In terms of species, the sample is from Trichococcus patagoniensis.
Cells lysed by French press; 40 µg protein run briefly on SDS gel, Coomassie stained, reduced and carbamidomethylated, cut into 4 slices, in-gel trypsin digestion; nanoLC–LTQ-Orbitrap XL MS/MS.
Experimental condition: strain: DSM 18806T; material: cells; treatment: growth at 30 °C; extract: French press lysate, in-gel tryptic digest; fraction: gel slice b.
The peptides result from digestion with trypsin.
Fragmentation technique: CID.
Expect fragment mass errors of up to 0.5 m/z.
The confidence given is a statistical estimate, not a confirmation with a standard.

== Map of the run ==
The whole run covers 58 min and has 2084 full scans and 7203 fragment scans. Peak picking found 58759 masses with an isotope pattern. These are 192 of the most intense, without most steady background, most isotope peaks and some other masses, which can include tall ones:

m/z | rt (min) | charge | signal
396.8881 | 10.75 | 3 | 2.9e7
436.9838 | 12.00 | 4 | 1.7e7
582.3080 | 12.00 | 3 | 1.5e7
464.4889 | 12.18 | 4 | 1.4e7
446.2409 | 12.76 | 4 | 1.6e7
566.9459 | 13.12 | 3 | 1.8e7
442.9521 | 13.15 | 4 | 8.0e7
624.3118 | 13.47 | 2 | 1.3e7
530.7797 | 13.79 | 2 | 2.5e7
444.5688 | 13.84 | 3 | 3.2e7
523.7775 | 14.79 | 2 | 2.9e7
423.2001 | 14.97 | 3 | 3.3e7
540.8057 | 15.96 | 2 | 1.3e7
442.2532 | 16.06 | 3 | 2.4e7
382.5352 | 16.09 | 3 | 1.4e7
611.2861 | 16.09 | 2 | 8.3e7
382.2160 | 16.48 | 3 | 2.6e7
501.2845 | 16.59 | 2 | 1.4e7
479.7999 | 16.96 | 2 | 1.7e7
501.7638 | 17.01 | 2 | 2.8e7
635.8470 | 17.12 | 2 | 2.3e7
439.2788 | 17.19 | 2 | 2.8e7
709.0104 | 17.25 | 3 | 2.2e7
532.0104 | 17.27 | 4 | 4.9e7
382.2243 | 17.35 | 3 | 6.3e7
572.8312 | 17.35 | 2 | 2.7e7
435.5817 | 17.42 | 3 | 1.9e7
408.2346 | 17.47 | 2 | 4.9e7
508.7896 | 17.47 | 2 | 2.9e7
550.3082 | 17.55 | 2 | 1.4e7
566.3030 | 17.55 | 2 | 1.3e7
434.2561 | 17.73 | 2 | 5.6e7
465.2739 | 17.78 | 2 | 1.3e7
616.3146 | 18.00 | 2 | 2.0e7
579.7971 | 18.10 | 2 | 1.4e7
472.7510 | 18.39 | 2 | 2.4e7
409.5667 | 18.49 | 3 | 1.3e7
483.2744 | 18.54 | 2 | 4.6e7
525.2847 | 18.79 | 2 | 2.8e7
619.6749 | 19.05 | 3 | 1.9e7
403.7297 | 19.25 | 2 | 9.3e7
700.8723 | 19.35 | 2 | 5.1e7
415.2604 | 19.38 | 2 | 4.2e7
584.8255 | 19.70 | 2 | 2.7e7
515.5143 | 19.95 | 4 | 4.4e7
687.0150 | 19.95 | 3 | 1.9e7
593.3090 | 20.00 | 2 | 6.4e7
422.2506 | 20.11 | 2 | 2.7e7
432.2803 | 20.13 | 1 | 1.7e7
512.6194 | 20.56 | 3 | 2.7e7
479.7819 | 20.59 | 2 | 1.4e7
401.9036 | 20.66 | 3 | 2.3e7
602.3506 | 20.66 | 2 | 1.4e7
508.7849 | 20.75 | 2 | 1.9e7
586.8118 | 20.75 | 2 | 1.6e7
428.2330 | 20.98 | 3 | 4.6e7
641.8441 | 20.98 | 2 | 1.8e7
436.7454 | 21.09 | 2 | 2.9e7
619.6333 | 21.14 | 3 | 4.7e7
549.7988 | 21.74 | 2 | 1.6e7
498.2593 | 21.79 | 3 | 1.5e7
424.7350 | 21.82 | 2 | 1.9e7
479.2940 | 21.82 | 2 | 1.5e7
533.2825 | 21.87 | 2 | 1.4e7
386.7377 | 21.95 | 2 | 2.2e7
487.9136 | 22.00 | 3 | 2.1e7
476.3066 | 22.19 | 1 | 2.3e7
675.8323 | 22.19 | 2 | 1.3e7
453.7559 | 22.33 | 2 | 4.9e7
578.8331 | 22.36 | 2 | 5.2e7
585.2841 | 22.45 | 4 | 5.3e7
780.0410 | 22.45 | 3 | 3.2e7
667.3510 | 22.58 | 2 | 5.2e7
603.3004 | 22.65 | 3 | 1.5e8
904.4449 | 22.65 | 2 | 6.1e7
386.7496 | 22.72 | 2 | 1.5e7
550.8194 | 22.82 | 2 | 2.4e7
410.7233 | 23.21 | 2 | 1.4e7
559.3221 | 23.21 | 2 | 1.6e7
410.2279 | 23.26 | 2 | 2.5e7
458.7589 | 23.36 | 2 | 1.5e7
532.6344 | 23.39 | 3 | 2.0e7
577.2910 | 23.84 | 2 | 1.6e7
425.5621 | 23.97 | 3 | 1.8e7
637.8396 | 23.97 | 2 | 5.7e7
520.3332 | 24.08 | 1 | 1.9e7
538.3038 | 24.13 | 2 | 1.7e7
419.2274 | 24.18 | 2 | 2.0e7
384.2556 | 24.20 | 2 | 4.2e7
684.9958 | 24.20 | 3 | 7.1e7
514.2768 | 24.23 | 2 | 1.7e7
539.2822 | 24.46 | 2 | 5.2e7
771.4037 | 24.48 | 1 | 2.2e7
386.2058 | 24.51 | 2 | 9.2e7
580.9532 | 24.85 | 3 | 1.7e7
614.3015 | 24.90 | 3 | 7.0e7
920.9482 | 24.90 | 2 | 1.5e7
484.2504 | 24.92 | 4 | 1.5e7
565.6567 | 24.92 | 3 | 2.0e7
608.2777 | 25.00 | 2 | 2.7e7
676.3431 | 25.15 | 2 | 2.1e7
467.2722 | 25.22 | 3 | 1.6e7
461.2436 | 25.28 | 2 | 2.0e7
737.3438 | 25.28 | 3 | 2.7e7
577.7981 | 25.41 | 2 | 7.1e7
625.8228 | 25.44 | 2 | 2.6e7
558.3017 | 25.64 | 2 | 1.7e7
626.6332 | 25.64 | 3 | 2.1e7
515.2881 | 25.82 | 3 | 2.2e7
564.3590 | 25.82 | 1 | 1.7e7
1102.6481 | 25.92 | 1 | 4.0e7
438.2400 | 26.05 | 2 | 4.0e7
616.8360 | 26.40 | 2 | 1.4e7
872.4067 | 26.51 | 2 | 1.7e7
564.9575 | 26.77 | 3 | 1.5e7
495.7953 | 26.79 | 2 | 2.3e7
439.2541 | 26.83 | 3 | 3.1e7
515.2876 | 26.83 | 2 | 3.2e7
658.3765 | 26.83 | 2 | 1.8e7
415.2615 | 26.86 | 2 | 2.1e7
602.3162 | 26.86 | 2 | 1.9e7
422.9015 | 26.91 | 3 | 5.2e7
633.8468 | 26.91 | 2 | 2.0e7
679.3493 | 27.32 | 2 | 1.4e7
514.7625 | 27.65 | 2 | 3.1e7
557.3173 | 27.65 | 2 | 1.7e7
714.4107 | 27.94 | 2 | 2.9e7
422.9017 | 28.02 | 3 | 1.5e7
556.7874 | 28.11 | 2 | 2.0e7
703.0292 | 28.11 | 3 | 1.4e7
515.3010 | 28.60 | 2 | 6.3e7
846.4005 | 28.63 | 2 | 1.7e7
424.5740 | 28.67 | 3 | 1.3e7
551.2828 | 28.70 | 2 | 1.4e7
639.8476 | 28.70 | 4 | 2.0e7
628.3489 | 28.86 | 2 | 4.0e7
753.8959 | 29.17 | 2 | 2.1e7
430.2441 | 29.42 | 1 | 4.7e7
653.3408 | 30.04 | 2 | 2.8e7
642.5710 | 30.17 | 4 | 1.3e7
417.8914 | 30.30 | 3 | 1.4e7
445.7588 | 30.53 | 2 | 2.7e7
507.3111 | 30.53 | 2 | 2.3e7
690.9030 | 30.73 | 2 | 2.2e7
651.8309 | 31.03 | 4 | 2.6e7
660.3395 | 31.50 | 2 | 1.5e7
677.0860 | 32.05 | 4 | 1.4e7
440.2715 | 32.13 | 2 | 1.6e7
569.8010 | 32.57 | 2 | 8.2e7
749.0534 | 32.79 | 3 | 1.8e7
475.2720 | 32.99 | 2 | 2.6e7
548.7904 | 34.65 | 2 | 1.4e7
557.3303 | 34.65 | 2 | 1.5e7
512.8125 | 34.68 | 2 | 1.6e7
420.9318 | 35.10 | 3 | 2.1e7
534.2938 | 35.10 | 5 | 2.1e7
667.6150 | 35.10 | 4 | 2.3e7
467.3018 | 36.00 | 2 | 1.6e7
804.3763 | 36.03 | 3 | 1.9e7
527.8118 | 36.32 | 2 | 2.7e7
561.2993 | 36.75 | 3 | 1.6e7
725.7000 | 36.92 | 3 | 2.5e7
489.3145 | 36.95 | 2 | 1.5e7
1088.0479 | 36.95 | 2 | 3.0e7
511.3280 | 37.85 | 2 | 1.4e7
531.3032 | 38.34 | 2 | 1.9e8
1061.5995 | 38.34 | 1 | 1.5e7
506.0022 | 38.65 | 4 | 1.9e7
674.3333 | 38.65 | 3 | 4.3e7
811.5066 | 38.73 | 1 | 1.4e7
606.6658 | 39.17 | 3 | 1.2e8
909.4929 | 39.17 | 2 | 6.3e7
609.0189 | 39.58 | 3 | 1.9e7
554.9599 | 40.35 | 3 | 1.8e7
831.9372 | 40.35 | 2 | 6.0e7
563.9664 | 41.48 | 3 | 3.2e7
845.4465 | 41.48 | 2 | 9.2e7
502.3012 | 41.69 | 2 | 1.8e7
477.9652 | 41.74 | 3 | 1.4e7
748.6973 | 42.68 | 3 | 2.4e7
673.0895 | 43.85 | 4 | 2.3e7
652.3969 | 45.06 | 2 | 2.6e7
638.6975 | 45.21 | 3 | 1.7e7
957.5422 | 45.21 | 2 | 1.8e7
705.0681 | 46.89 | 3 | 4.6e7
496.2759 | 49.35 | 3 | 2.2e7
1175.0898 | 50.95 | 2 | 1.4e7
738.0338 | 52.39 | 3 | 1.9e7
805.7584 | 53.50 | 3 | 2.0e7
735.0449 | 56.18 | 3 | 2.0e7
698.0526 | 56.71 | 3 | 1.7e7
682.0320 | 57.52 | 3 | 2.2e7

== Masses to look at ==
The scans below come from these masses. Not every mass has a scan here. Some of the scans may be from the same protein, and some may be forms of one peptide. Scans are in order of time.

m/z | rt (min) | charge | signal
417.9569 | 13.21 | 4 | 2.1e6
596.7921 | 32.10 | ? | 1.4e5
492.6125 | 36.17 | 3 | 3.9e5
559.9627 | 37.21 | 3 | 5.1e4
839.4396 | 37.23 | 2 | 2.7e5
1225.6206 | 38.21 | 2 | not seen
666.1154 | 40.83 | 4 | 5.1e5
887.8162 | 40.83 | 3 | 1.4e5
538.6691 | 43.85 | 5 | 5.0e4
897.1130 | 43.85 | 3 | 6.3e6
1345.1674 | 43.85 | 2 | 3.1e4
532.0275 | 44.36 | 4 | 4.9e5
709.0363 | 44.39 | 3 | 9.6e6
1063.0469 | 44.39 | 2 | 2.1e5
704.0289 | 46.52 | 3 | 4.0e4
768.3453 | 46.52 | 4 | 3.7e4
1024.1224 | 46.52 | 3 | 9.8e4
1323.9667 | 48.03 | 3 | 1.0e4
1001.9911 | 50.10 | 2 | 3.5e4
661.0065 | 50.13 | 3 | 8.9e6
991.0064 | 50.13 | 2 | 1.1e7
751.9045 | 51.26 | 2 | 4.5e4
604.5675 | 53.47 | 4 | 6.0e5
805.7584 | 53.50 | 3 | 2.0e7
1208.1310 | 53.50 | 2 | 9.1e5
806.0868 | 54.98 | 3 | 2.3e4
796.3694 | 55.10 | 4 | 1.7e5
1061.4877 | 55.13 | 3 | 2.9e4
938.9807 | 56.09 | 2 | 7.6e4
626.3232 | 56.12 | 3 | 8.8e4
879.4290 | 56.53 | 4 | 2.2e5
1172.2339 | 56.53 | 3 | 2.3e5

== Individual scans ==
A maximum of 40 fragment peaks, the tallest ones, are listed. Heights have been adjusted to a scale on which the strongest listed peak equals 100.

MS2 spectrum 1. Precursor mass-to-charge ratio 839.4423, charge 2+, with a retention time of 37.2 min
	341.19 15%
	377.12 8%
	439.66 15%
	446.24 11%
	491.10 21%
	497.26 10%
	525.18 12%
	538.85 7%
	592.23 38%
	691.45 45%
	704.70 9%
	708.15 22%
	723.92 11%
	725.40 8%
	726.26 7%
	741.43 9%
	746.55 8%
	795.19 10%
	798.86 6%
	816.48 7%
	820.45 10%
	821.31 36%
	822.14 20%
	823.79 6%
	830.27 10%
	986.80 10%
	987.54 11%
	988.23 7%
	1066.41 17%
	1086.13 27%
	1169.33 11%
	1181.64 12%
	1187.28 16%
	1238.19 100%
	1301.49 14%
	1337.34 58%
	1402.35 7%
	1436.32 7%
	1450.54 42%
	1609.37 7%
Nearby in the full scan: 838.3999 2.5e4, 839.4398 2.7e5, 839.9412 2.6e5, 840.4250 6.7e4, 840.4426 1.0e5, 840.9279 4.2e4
ID: VQIVGDDLFVTNTEK
Probability: 99%
Could also be: nothing close
Source protein: Enolase (eno, A0A2T5IN80)
Interpreted peaks: b3 = 341.19, y3 = 377.12, y4 = 491.10, b5 = 497.26, y5 = 592.23, y6 = 691.45, y7-NH3 = 821.31, y7-NH3 iso1 = 822.14, precursor-H2O^2 = 830.27, b9 = 987.54, y9 = 1066.41, b11-H2O = 1169.33, y10 = 1181.64, b11 = 1187.28, y11 = 1238.19, b12 = 1301.49, y12 = 1337.34, b13 = 1402.35, y13 = 1450.54

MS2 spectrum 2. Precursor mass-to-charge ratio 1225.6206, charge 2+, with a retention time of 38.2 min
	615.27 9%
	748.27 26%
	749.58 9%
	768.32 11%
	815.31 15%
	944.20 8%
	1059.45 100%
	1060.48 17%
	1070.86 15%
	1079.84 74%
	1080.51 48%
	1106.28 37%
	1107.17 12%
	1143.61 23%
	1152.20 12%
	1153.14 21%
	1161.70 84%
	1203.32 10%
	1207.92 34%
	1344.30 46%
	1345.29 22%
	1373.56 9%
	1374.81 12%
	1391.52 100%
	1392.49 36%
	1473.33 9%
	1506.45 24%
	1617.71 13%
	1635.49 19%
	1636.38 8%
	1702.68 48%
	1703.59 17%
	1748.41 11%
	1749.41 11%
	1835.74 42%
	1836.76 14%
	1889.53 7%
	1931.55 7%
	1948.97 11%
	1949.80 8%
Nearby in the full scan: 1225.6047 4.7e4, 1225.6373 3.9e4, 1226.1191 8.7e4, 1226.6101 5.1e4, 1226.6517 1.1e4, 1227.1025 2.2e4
ID: KYPIISIEDGLDENDWEGTKK
Probability: 90%
Could also be: nothing close
Source protein: Enolase (eno, A0A2T5IN80)
Interpreted peaks: b5 = 615.27, y6 = 748.27, b7 = 815.31, b8 = 944.20, b9 = 1059.45, b9 iso1 = 1060.48, y19-H2O^2 = 1070.86, y19^2 = 1079.84, y9 = 1106.28, y9 iso1 = 1107.17, y20^2 = 1161.70, y10-H2O = 1203.32, b12 = 1344.30, b12 iso1 = 1345.29, y12-H2O = 1373.56, y12 = 1391.52, y12 iso1 = 1392.49, y13 = 1506.45, y14 = 1635.49, y14 iso1 = 1636.38, b15 = 1702.68, b15 iso1 = 1703.59, y15 = 1748.41, y15 iso1 = 1749.41, y16 = 1835.74, y16 iso1 = 1836.76, y17-NH3 = 1931.55, y17 = 1948.97, y17 iso1 = 1949.80

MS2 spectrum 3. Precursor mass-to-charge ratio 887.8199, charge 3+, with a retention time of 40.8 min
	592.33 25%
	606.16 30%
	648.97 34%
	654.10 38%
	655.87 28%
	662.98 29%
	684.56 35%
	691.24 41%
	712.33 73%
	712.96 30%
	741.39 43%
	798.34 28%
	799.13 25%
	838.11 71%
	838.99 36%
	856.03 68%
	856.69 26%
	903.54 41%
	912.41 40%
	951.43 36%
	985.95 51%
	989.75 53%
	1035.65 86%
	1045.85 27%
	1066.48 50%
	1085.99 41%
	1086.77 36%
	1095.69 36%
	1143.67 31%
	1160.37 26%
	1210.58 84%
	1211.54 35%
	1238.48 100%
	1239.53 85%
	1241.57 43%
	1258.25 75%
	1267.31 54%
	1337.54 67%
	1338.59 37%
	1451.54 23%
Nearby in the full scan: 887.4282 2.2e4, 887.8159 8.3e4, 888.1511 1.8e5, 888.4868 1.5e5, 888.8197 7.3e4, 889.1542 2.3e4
Compared with scan 1, this peptide measures about 983.57 Da heavier. Shared peaks include that scan's y5, y6, y9, y11 and y12.
ID: KLTEVLGDKVQIVGDDLFVTNTEK
Probability: 99%
Could also be: nothing close
Source protein: Enolase (eno, A0A2T5IN80)
Interpreted peaks: y5 = 592.33, b11^2 = 606.16, b12^2 = 662.98, y6 = 691.24, b13^2 = 712.33, b7 = 741.39, b15^2 = 798.34, b16^2 = 856.03, y16^2 = 903.54, b17^2 = 912.41, y8 = 951.43, b18^2 = 985.95, y18^2 = 989.75, b19^2 = 1035.65, y19^2 = 1045.85, y9 = 1066.48, b20^2 = 1085.99, y20^2 = 1095.69, y21^2 = 1160.37, y22^2 = 1210.58, y11 = 1238.48, y11 iso1 = 1239.53, b23^2 = 1258.25, y23^2 = 1267.31, y12 = 1337.54, y12 iso1 = 1338.59

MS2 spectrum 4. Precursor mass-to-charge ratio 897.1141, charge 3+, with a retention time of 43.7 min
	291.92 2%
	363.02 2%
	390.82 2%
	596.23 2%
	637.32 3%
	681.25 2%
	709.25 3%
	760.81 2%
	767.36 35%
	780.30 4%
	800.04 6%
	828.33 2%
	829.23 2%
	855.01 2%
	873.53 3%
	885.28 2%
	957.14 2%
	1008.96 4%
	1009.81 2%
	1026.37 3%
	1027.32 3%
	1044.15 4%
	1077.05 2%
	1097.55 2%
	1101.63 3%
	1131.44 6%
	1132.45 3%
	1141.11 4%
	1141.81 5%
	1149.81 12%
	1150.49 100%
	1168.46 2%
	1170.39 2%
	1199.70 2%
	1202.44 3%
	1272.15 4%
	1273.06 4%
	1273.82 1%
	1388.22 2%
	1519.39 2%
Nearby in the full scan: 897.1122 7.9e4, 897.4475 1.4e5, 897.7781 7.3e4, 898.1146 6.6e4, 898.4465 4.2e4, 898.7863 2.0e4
ID: AGYVPGKDVVLAMDAASSEFYNKEK
Probability: 99%
Could also be: nothing close
Source protein: Enolase (eno, A0A2T5IN80)
Interpreted peaks: b3 = 291.92, a4 = 363.02, b4 = 390.82, y11^2 = 637.32, y5 = 681.25, y21^3 = 767.36, y22^3 = 800.04, y6 = 828.33, y24^3 = 873.53, y7 = 957.14, y18^2 = 1008.96, y8-H2O = 1026.37, y8-NH3 = 1027.32, y8 = 1044.15, y20^2 = 1101.63, y9 = 1131.44, y9 iso1 = 1132.45, y21-H2O^2 = 1141.11, y21^2 = 1150.49, b12 = 1170.39, y10 = 1202.44, y13 = 1519.39

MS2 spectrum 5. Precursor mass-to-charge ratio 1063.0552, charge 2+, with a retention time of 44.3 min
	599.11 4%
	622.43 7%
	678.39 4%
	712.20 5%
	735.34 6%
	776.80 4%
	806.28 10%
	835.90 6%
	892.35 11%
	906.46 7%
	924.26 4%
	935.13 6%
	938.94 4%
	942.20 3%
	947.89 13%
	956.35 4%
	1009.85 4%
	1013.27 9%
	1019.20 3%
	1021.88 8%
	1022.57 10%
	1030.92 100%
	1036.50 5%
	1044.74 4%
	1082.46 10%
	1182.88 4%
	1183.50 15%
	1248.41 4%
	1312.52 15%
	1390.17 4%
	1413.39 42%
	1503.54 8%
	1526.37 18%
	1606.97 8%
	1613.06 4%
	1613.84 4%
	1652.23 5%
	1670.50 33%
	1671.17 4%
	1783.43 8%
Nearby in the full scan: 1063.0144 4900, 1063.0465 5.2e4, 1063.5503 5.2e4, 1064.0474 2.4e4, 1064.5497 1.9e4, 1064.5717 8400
ID: VNQIGSLTETFEAIEM[+15.9949]AKK
Probability: 99%
Could also be: nothing close
Source protein: Enolase (eno, A0A2T5IN80)
Interpreted peaks: b6 = 599.11, b7 = 712.20, y6 = 735.34, y7 = 806.28, y15^2 = 835.90, y16^2 = 892.35, b9-H2O = 924.26, y8 = 935.13, b9 = 942.20, y17-H2O^2 or y17-NH3^2 = 947.89, y17^2 = 956.35, y18^2 = 1013.27, y9 = 1082.46, y10 = 1183.50, y11 = 1312.52, y12 = 1413.39, b14 = 1503.54, y13 = 1526.37, y15 = 1670.50, y16 = 1783.43

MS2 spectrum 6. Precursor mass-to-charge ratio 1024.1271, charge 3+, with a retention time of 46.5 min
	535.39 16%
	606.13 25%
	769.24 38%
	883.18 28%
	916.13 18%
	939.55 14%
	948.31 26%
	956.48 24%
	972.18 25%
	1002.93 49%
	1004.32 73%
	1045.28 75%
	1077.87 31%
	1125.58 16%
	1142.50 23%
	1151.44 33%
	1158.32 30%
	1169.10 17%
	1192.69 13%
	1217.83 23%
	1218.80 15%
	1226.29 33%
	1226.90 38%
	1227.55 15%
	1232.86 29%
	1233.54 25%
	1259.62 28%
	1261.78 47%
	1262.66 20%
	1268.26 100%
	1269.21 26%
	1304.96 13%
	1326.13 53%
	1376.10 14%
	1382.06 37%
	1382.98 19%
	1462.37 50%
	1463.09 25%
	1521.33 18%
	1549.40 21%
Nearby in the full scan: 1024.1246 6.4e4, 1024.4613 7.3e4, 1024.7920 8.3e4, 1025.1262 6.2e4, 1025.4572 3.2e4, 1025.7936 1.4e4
ID: GVYDLADSGEGEKTVDEM[+15.9949]IEFYADLC[+57.0215]K
Probability: 99%
Could also be: nothing close
Source protein: Enolase (eno, A0A2T5IN80)
Interpreted peaks: y5 = 606.13, y6 = 769.24, b17^2 = 883.18, y7 = 916.13, y15^2 = 939.55, b18-NH3^2 or b18-H2O^2 = 948.31, y25^3 = 972.18, y16^2 or b19-H2O^2 = 1004.32, y8 = 1045.28, b20^2 = 1077.87, y19^2 = 1125.58, b21-H2O^2 = 1142.50, b21^2 = 1151.44, y9 = 1158.32, y20^2 = 1169.10, y21^2 = 1226.90, b22^2 = 1232.86, b23-H2O^2 = 1259.62, y22^2 = 1261.78, b23^2 = 1268.26, b24^2 = 1326.13, y24^2 = 1376.10, b26^2 = 1462.37, b15 = 1521.33, y12 = 1549.40

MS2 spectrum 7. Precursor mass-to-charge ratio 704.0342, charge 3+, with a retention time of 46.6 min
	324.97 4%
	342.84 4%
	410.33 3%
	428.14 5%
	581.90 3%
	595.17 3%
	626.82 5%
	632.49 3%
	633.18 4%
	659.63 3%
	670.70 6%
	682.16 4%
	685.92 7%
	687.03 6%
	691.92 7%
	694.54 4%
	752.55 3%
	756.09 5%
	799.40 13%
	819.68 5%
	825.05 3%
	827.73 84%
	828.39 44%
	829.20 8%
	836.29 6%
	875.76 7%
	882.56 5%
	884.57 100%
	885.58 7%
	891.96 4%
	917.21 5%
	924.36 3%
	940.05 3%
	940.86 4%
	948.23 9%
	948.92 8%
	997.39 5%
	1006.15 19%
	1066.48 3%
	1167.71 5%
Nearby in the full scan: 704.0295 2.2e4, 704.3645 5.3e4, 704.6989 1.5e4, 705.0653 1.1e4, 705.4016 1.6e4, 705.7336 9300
ID: VN[+0.9840]QIGSLTETFEAIEMAKK
Probability: 35%
Could also be: VNQ[+0.9840]IGSLTETFEAIEMAKK (35%); VNQIGSLTETFEAIEMAKK at M+1 (20%)
Source protein: Enolase (eno, A0A2T5IN80)
Interpreted peaks (first sequence): y13^2 = 756.09, y14^2 = 799.40, y15^2 = 827.73, y16^2 = 884.57, y17^2 = 948.23, y18^2 = 1006.15, y9 = 1066.48, y10 = 1167.71

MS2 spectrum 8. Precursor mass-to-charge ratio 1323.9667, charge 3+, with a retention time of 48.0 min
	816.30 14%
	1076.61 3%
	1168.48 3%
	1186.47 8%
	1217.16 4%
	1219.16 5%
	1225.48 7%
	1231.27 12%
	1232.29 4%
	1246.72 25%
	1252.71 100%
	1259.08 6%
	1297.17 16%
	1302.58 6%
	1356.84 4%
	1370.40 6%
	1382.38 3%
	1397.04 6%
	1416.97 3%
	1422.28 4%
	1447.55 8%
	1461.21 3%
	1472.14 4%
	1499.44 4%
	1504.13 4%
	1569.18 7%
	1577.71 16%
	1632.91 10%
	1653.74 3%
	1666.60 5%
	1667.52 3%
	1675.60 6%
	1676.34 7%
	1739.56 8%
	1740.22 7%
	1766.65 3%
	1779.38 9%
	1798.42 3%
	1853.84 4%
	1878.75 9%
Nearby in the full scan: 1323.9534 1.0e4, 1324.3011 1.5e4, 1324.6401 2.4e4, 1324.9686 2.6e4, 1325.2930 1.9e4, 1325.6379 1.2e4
ID: TLPTPMM[+31.9898]NIINGGSHADNSIDFQEFMIM[+15.9949]PVGAPTFK
Probability: 20%
Could also be: TLPTPM[+31.9898]MNIINGGSHADNSIDFQEFMIM[+15.9949]PVGAPTFK (15%); none of these (65%)
These differ only in where the modification sits.
Source protein: Enolase (eno, A0A2T5IN80), if the peptide is right
Interpreted peaks (first sequence): y8 = 816.30, y10 = 1076.61, y32^3 = 1186.47, y34-H2O^3 = 1246.72, y34^3 = 1252.71, y25^2 = 1356.84, b25^2 = 1382.38, b26^2 = 1447.55, y27-H2O^2 = 1461.21, b27^2 = 1504.13, b28^2 = 1577.71, y32^2 or b33-H2O^2 = 1779.38, y34^2 or b18-H2O = 1878.75

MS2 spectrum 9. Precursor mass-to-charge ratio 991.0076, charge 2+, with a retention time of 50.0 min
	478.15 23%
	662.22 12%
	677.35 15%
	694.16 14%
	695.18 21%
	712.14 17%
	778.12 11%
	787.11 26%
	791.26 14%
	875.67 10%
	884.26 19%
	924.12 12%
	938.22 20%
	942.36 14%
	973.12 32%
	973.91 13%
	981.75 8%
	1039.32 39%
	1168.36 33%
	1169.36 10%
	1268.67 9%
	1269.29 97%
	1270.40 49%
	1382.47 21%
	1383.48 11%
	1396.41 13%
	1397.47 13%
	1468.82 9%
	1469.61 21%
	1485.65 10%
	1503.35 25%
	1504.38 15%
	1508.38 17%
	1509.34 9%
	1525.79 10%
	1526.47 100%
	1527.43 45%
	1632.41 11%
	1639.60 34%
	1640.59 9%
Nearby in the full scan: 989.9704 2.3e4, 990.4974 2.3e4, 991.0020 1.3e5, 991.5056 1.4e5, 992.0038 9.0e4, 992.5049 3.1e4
Against scan 5, the neutral mass is about 144.10 Da lighter. The peaks in common include scan 5's b7, b9 and b14. Moved by the same mass: scan 5's y7 to 662.22 (y6 here), y8 to 791.26 (y7 here), y9 to 938.22 (y8 here), y10 to 1039.32 (y9 here), y11 to 1168.36 (y10 here).
ID: VNQIGSLTETFEAIEMAK
Probability: 99%
Could also be: nothing close
Source protein: Enolase (eno, A0A2T5IN80)
Interpreted peaks: y4 = 478.15, y6 = 662.22, b7-H2O = 694.16, b7-NH3 = 695.18, b7 = 712.14, y7 = 791.26, y16^2 = 884.26, y8 = 938.22, b9 = 942.36, precursor-H2O^2 = 981.75, y9 = 1039.32, y10 = 1168.36, y10 iso1 = 1169.36, y11 = 1269.29, y11 iso1 = 1270.40, y12 = 1382.47, y12 iso1 = 1383.48, y13 = 1469.61, b14-H2O = 1485.65, b14 = 1503.35, b14 iso1 = 1504.38, y14 = 1526.47, y14 iso1 = 1527.43, b15 = 1632.41, y15 = 1639.60, y15 iso1 = 1640.59

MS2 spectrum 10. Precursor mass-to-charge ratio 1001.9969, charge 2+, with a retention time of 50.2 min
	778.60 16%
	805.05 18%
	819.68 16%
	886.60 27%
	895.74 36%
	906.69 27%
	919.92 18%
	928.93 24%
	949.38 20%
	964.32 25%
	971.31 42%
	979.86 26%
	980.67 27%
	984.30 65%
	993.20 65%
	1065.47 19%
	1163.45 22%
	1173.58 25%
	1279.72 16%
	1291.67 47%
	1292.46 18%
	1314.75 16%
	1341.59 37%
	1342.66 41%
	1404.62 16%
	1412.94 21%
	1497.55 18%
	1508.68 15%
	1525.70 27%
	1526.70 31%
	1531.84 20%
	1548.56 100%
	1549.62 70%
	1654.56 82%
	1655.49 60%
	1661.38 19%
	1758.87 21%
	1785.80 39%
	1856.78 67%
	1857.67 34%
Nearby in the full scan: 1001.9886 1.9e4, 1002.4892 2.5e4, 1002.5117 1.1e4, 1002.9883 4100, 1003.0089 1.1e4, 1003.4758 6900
Against scan 9, this peptide measures about 21.98 Da heavier. Shifted by that mass: that scan's b9 to 964.32, b14 to 1525.70, b15 to 1654.56, y11 to 1291.67, y12 to 1404.62.
ID: VNQIGSLTETFEAIEMAK, carrying a sodium ion in place of a proton (+21.982 Da) at an undetermined site
Probability: 90%
Could also be: nothing close
Source protein: Enolase (eno, A0A2T5IN80)
Interpreted peaks: y16-H2O^2 = 886.60, y16^2 = 895.74, b9 = 964.32, precursor-H2O^2 = 993.20, b10 = 1065.47, y10-NH3 = 1173.58, y11 = 1291.67, b12 = 1341.59, y12 = 1404.62, b14-NH3 = 1508.68, b14 = 1525.70, b14 iso1 = 1526.70, y14 = 1548.56, y14 iso1 = 1549.62, b15 = 1654.56, b15 iso1 = 1655.49, b16 = 1785.80, b17 = 1856.78, b17 iso1 = 1857.67

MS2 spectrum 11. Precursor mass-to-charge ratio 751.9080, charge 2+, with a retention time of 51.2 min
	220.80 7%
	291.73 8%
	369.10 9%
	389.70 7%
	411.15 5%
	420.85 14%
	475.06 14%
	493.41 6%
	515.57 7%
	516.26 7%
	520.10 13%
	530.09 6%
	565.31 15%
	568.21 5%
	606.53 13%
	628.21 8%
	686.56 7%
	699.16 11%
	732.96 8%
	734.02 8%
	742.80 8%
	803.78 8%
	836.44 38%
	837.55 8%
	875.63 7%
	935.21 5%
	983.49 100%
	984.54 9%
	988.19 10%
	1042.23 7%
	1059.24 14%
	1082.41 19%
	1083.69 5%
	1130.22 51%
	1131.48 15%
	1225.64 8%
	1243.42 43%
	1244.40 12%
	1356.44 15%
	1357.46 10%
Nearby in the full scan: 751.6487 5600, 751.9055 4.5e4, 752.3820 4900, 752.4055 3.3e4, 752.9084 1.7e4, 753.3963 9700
ID: M[+31.9898]GAEVFHALAAILK
Probability: 75%
Could also be: none of these (25%)
Source protein: Enolase (eno, A0A2T5IN80), if the peptide is right
Interpreted peaks: b2 = 220.80, b3 = 291.73, b4 = 420.85, b5 = 520.10, b10^2 = 530.09, y11^2 = 606.53, y6 = 628.21, y7 = 699.16, precursor-H2O^2 = 742.80, y8 = 836.44, y8 iso1 = 837.55, y9 = 983.49, y9 iso1 = 984.54, b9 = 988.19, b10-NH3 = 1042.23, b10 = 1059.24, y10 = 1082.41, b11 = 1130.22, b12 = 1243.42, b12 iso1 = 1244.40, b13 = 1356.44, b13 iso1 = 1357.46

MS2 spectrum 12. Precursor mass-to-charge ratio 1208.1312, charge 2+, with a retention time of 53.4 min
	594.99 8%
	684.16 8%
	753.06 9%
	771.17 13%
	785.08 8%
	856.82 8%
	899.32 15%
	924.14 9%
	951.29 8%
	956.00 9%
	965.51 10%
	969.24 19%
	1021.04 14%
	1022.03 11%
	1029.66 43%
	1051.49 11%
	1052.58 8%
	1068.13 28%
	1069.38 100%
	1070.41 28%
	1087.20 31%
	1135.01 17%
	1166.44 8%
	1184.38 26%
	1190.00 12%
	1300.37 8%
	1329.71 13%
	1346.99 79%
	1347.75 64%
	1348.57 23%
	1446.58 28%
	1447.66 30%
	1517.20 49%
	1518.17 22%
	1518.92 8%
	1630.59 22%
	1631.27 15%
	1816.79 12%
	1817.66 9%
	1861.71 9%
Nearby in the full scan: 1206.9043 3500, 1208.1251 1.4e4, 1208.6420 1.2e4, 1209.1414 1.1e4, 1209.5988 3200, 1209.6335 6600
ID: IEDQLGELAVYDGLKSFYNLK
Probability: 99%
Could also be: nothing close
Source protein: Enolase (eno, A0A2T5IN80)
Interpreted peaks: y5 = 684.16, y6 = 771.17, b7 = 785.08, y7 = 899.32, b9-H2O = 951.29, y17^2 = 965.51, b9 = 969.24, y18^2 = 1029.66, y9-H2O or b10-NH3 = 1051.49, y9 = 1069.38, y9 iso1 = 1070.41, y19^2 = 1087.20, b20^2 = 1135.01, y10-H2O = 1166.44, y10 = 1184.38, y12 = 1446.58, y12 iso1 = 1447.66, y14 = 1630.59, y16 = 1816.79, y16 iso1 = 1817.66, b17-NH3 = 1861.71

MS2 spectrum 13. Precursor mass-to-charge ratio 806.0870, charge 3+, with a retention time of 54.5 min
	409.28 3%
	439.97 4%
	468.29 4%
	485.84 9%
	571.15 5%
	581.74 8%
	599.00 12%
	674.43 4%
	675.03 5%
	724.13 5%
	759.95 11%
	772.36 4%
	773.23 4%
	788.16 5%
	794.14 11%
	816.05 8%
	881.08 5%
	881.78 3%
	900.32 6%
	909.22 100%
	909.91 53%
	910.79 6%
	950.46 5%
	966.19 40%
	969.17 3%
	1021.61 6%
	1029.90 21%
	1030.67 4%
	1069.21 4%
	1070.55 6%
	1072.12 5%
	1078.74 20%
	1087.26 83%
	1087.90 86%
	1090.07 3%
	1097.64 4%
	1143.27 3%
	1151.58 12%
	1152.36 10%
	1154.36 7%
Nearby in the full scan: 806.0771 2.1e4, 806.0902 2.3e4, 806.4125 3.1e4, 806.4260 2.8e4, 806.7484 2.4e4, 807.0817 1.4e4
ID: IEDQLGELAVYDGLKSFYN[+0.9840]LK
Probability: 95%
Could also be: nothing close
Source protein: Enolase (eno, A0A2T5IN80)
Interpreted peaks: b4 = 485.84, a5 = 571.15, b5 = 599.00, y12^2 = 724.13, y13^2 = 759.95, y6 = 772.36, y7 = 900.32, y16^2 = 909.22, y17^2 = 966.19, b9 = 969.17, y18^2 = 1029.90, y19^2 = 1087.90, y20^2 = 1151.58

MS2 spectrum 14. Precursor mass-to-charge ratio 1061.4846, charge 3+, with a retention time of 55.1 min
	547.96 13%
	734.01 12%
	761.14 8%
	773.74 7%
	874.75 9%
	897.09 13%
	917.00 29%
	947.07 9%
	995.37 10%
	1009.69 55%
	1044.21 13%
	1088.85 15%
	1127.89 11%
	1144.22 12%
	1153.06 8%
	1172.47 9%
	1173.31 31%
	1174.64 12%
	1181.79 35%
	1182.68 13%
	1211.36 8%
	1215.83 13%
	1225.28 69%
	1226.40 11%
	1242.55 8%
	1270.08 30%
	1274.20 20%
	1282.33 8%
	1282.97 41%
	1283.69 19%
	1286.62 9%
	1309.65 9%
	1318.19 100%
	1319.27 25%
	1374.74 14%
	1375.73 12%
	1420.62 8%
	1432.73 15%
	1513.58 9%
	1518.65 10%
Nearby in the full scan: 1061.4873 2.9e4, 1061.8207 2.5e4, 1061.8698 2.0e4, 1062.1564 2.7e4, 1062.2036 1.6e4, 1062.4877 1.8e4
Against scan 6, this peptide measures about 112.07 Da heavier. Moved by the same mass, divided by the ion's charge: that scan's b26^2 to 1518.65 (b27^2 here), y15^2 to 995.37 (y16^2 here), y19^2 to 1181.79 (y20^2 here), y21^2 to 1282.97 (y22^2 here), y25^3 to 1009.69 (y26^3 here).
ID: GVYDLADSGEGEKTVDEMIEFYADLC[+57.0215]KK
Probability: 90%
Could also be: nothing close
Source protein: Enolase (eno, A0A2T5IN80)
Interpreted peaks: b5 or y4 = 547.96, b7 or y6 = 734.01, b15^2 = 761.14, y12^2 = 773.74, b17-NH3^2 or b17-H2O^2 = 874.75, y7 = 897.09, y16^2 = 995.37, y26^3 = 1009.69, y8 = 1044.21, y18^2 = 1088.85, y19-NH3^2 or y19-H2O^2 = 1144.22, y19^2 = 1153.06, y20-H2O^2 = 1172.47, y9 = 1173.31, y20^2 = 1181.79, b22-H2O^2 or y21-H2O^2 = 1215.83, y21^2 or b22^2 = 1225.28, y22^2 = 1282.97, y23^2 or b24^2 = 1318.19, y24^2 or b25^2 = 1374.74, y26^2 = 1513.58, b27^2 = 1518.65

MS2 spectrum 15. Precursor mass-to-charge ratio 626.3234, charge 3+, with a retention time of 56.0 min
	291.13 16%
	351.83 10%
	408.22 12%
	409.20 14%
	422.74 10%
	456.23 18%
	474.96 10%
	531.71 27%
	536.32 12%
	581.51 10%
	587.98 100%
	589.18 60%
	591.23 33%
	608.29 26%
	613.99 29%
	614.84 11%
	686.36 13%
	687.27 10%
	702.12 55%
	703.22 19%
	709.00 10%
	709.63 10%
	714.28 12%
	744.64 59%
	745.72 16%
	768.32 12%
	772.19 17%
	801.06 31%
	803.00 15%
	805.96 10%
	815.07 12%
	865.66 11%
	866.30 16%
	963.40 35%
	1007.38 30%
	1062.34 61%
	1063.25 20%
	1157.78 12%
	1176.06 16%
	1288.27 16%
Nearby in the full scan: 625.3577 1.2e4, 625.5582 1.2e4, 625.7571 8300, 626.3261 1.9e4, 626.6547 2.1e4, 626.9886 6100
ID: LGSNEEGFEVIIEAIEK
Probability: 90%
Could also be: nothing close
Source protein: Enolase (eno, A0A2T5IN80)
Interpreted peaks: y6^2 = 351.83, y7^2 = 408.22, b10^2 = 531.71, b11^2 = 587.98, y6 = 702.12, y6 iso1 = 703.22, b13^2 = 709.63, b14^2 = 744.64, b15^2 = 801.06, b16^2 = 866.30, b9 = 963.40, b10 = 1062.34, b10 iso1 = 1063.25

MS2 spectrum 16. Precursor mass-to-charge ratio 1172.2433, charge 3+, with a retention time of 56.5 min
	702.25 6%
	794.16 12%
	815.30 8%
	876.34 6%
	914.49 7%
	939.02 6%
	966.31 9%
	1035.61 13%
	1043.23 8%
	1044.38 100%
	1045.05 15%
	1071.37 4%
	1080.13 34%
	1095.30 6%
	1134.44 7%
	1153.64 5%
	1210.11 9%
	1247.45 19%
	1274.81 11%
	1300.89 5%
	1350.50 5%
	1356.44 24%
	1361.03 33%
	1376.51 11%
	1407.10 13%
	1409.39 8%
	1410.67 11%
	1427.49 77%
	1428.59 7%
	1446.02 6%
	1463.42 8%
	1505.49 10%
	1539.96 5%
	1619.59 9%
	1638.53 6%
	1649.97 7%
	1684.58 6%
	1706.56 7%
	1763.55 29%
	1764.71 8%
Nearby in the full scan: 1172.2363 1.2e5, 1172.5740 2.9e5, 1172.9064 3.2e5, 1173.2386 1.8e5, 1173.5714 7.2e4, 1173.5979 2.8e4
Compared with scan 15, this peptide measures about 1637.76 Da heavier. The peaks in common include scan 15's y6. Shifted by that mass, divided by the ion's charge: scan 15's b10^2 to 1350.50 (b27^2 here), b11^2 to 1407.10 (b28^2 here).
ID: SKGYSTAVGDEGGFAPNLGSNEEGFEVIIEAIEK
Probability: 99%
Could also be: nothing close
Source protein: Enolase (eno, A0A2T5IN80)
Interpreted peaks: y6 = 702.25, b8 = 794.16, y7 = 815.30, b18^2 = 876.34, y8 = 914.49, y17^2 = 939.02, b10 = 966.31, y19-H2O^2 = 1035.61, y9 = 1043.23, y19^2 = 1044.38, y20^2 = 1080.13, b11 = 1095.30, y11 = 1247.45, y24^2 = 1274.81, b26^2 = 1300.89, b27^2 = 1350.50, b14 = 1356.44, y26^2 = 1361.03, y12 = 1376.51, b28^2 = 1407.10, b15-H2O = 1409.39, y27^2 = 1410.67, b15 = 1427.49, b15 iso1 = 1428.59, y28^2 = 1446.02, b29^2 = 1463.42, y13 = 1505.49, y30^2 = 1539.96, y14 = 1619.59, b17 = 1638.53, y32^2 = 1649.97, b33^2 = 1684.58, y15 = 1706.56, y16 = 1763.55, y16 iso1 = 1764.71

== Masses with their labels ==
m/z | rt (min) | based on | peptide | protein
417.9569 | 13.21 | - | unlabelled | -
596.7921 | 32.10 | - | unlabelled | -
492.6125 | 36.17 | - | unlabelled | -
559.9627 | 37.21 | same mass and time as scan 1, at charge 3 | VQIVGDDLFVTNTEK | eno
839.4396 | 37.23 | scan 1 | VQIVGDDLFVTNTEK | eno
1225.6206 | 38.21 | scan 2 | KYPIISIEDGLDENDWEGTKK | eno
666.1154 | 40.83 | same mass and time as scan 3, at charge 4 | KLTEVLGDKVQIVGDDLFVTNTEK | eno
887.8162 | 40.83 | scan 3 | KLTEVLGDKVQIVGDDLFVTNTEK | eno
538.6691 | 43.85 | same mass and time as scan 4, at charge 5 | AGYVPGKDVVLAMDAASSEFYNKEK | eno
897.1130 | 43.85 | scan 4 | AGYVPGKDVVLAMDAASSEFYNKEK | eno
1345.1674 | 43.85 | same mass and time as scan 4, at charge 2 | AGYVPGKDVVLAMDAASSEFYNKEK | eno
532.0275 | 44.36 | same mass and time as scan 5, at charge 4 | VNQIGSLTETFEAIEM[+15.9949]AKK | eno
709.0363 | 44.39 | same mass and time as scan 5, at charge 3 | VNQIGSLTETFEAIEM[+15.9949]AKK | eno
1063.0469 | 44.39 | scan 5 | VNQIGSLTETFEAIEM[+15.9949]AKK | eno
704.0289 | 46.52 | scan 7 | VN[+0.9840]QIGSLTETFEAIEMAKK (modification uncertain) | eno
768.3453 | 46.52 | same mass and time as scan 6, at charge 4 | GVYDLADSGEGEKTVDEM[+15.9949]IEFYADLC[+57.0215]K | eno
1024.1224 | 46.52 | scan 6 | GVYDLADSGEGEKTVDEM[+15.9949]IEFYADLC[+57.0215]K | eno
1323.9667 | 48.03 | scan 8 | TLPTPMM[+31.9898]NIINGGSHADNSIDFQEFMIM[+15.9949]PVGAPTFK (only a guess) | eno, if the peptide is right
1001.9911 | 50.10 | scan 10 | VNQIGSLTETFEAIEMAK plus a sodium ion in place of a proton (+21.982 Da), site not determined | eno
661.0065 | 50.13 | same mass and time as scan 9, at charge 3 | VNQIGSLTETFEAIEMAK | eno
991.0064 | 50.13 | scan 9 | VNQIGSLTETFEAIEMAK | eno
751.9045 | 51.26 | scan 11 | M[+31.9898]GAEVFHALAAILK (uncertain) | eno, if the peptide is right
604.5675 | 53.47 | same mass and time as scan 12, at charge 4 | IEDQLGELAVYDGLKSFYNLK | eno
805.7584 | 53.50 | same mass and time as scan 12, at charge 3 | IEDQLGELAVYDGLKSFYNLK | eno
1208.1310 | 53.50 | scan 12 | IEDQLGELAVYDGLKSFYNLK | eno
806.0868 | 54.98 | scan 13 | IEDQLGELAVYDGLKSFYN[+0.9840]LK | eno
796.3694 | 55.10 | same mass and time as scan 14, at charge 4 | GVYDLADSGEGEKTVDEMIEFYADLC[+57.0215]KK | eno
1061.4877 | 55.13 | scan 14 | GVYDLADSGEGEKTVDEMIEFYADLC[+57.0215]KK | eno
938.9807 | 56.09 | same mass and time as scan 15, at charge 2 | LGSNEEGFEVIIEAIEK | eno
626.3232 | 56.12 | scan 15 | LGSNEEGFEVIIEAIEK | eno
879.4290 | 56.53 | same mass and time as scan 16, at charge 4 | SKGYSTAVGDEGGFAPNLGSNEEGFEVIIEAIEK | eno
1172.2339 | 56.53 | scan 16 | SKGYSTAVGDEGGFAPNLGSNEEGFEVIIEAIEK | eno

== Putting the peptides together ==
- Scans 1, 2, 3, 4, 5, 6, 7, 9, 10, 12, 13, 14, 15 and 16: 11 peptides of Enolase (eno, A0A2T5IN80). These scans cover residues 195-324, 341-359 and 410-430 of its 432 residues. Scans 8 and 11 may belong here too.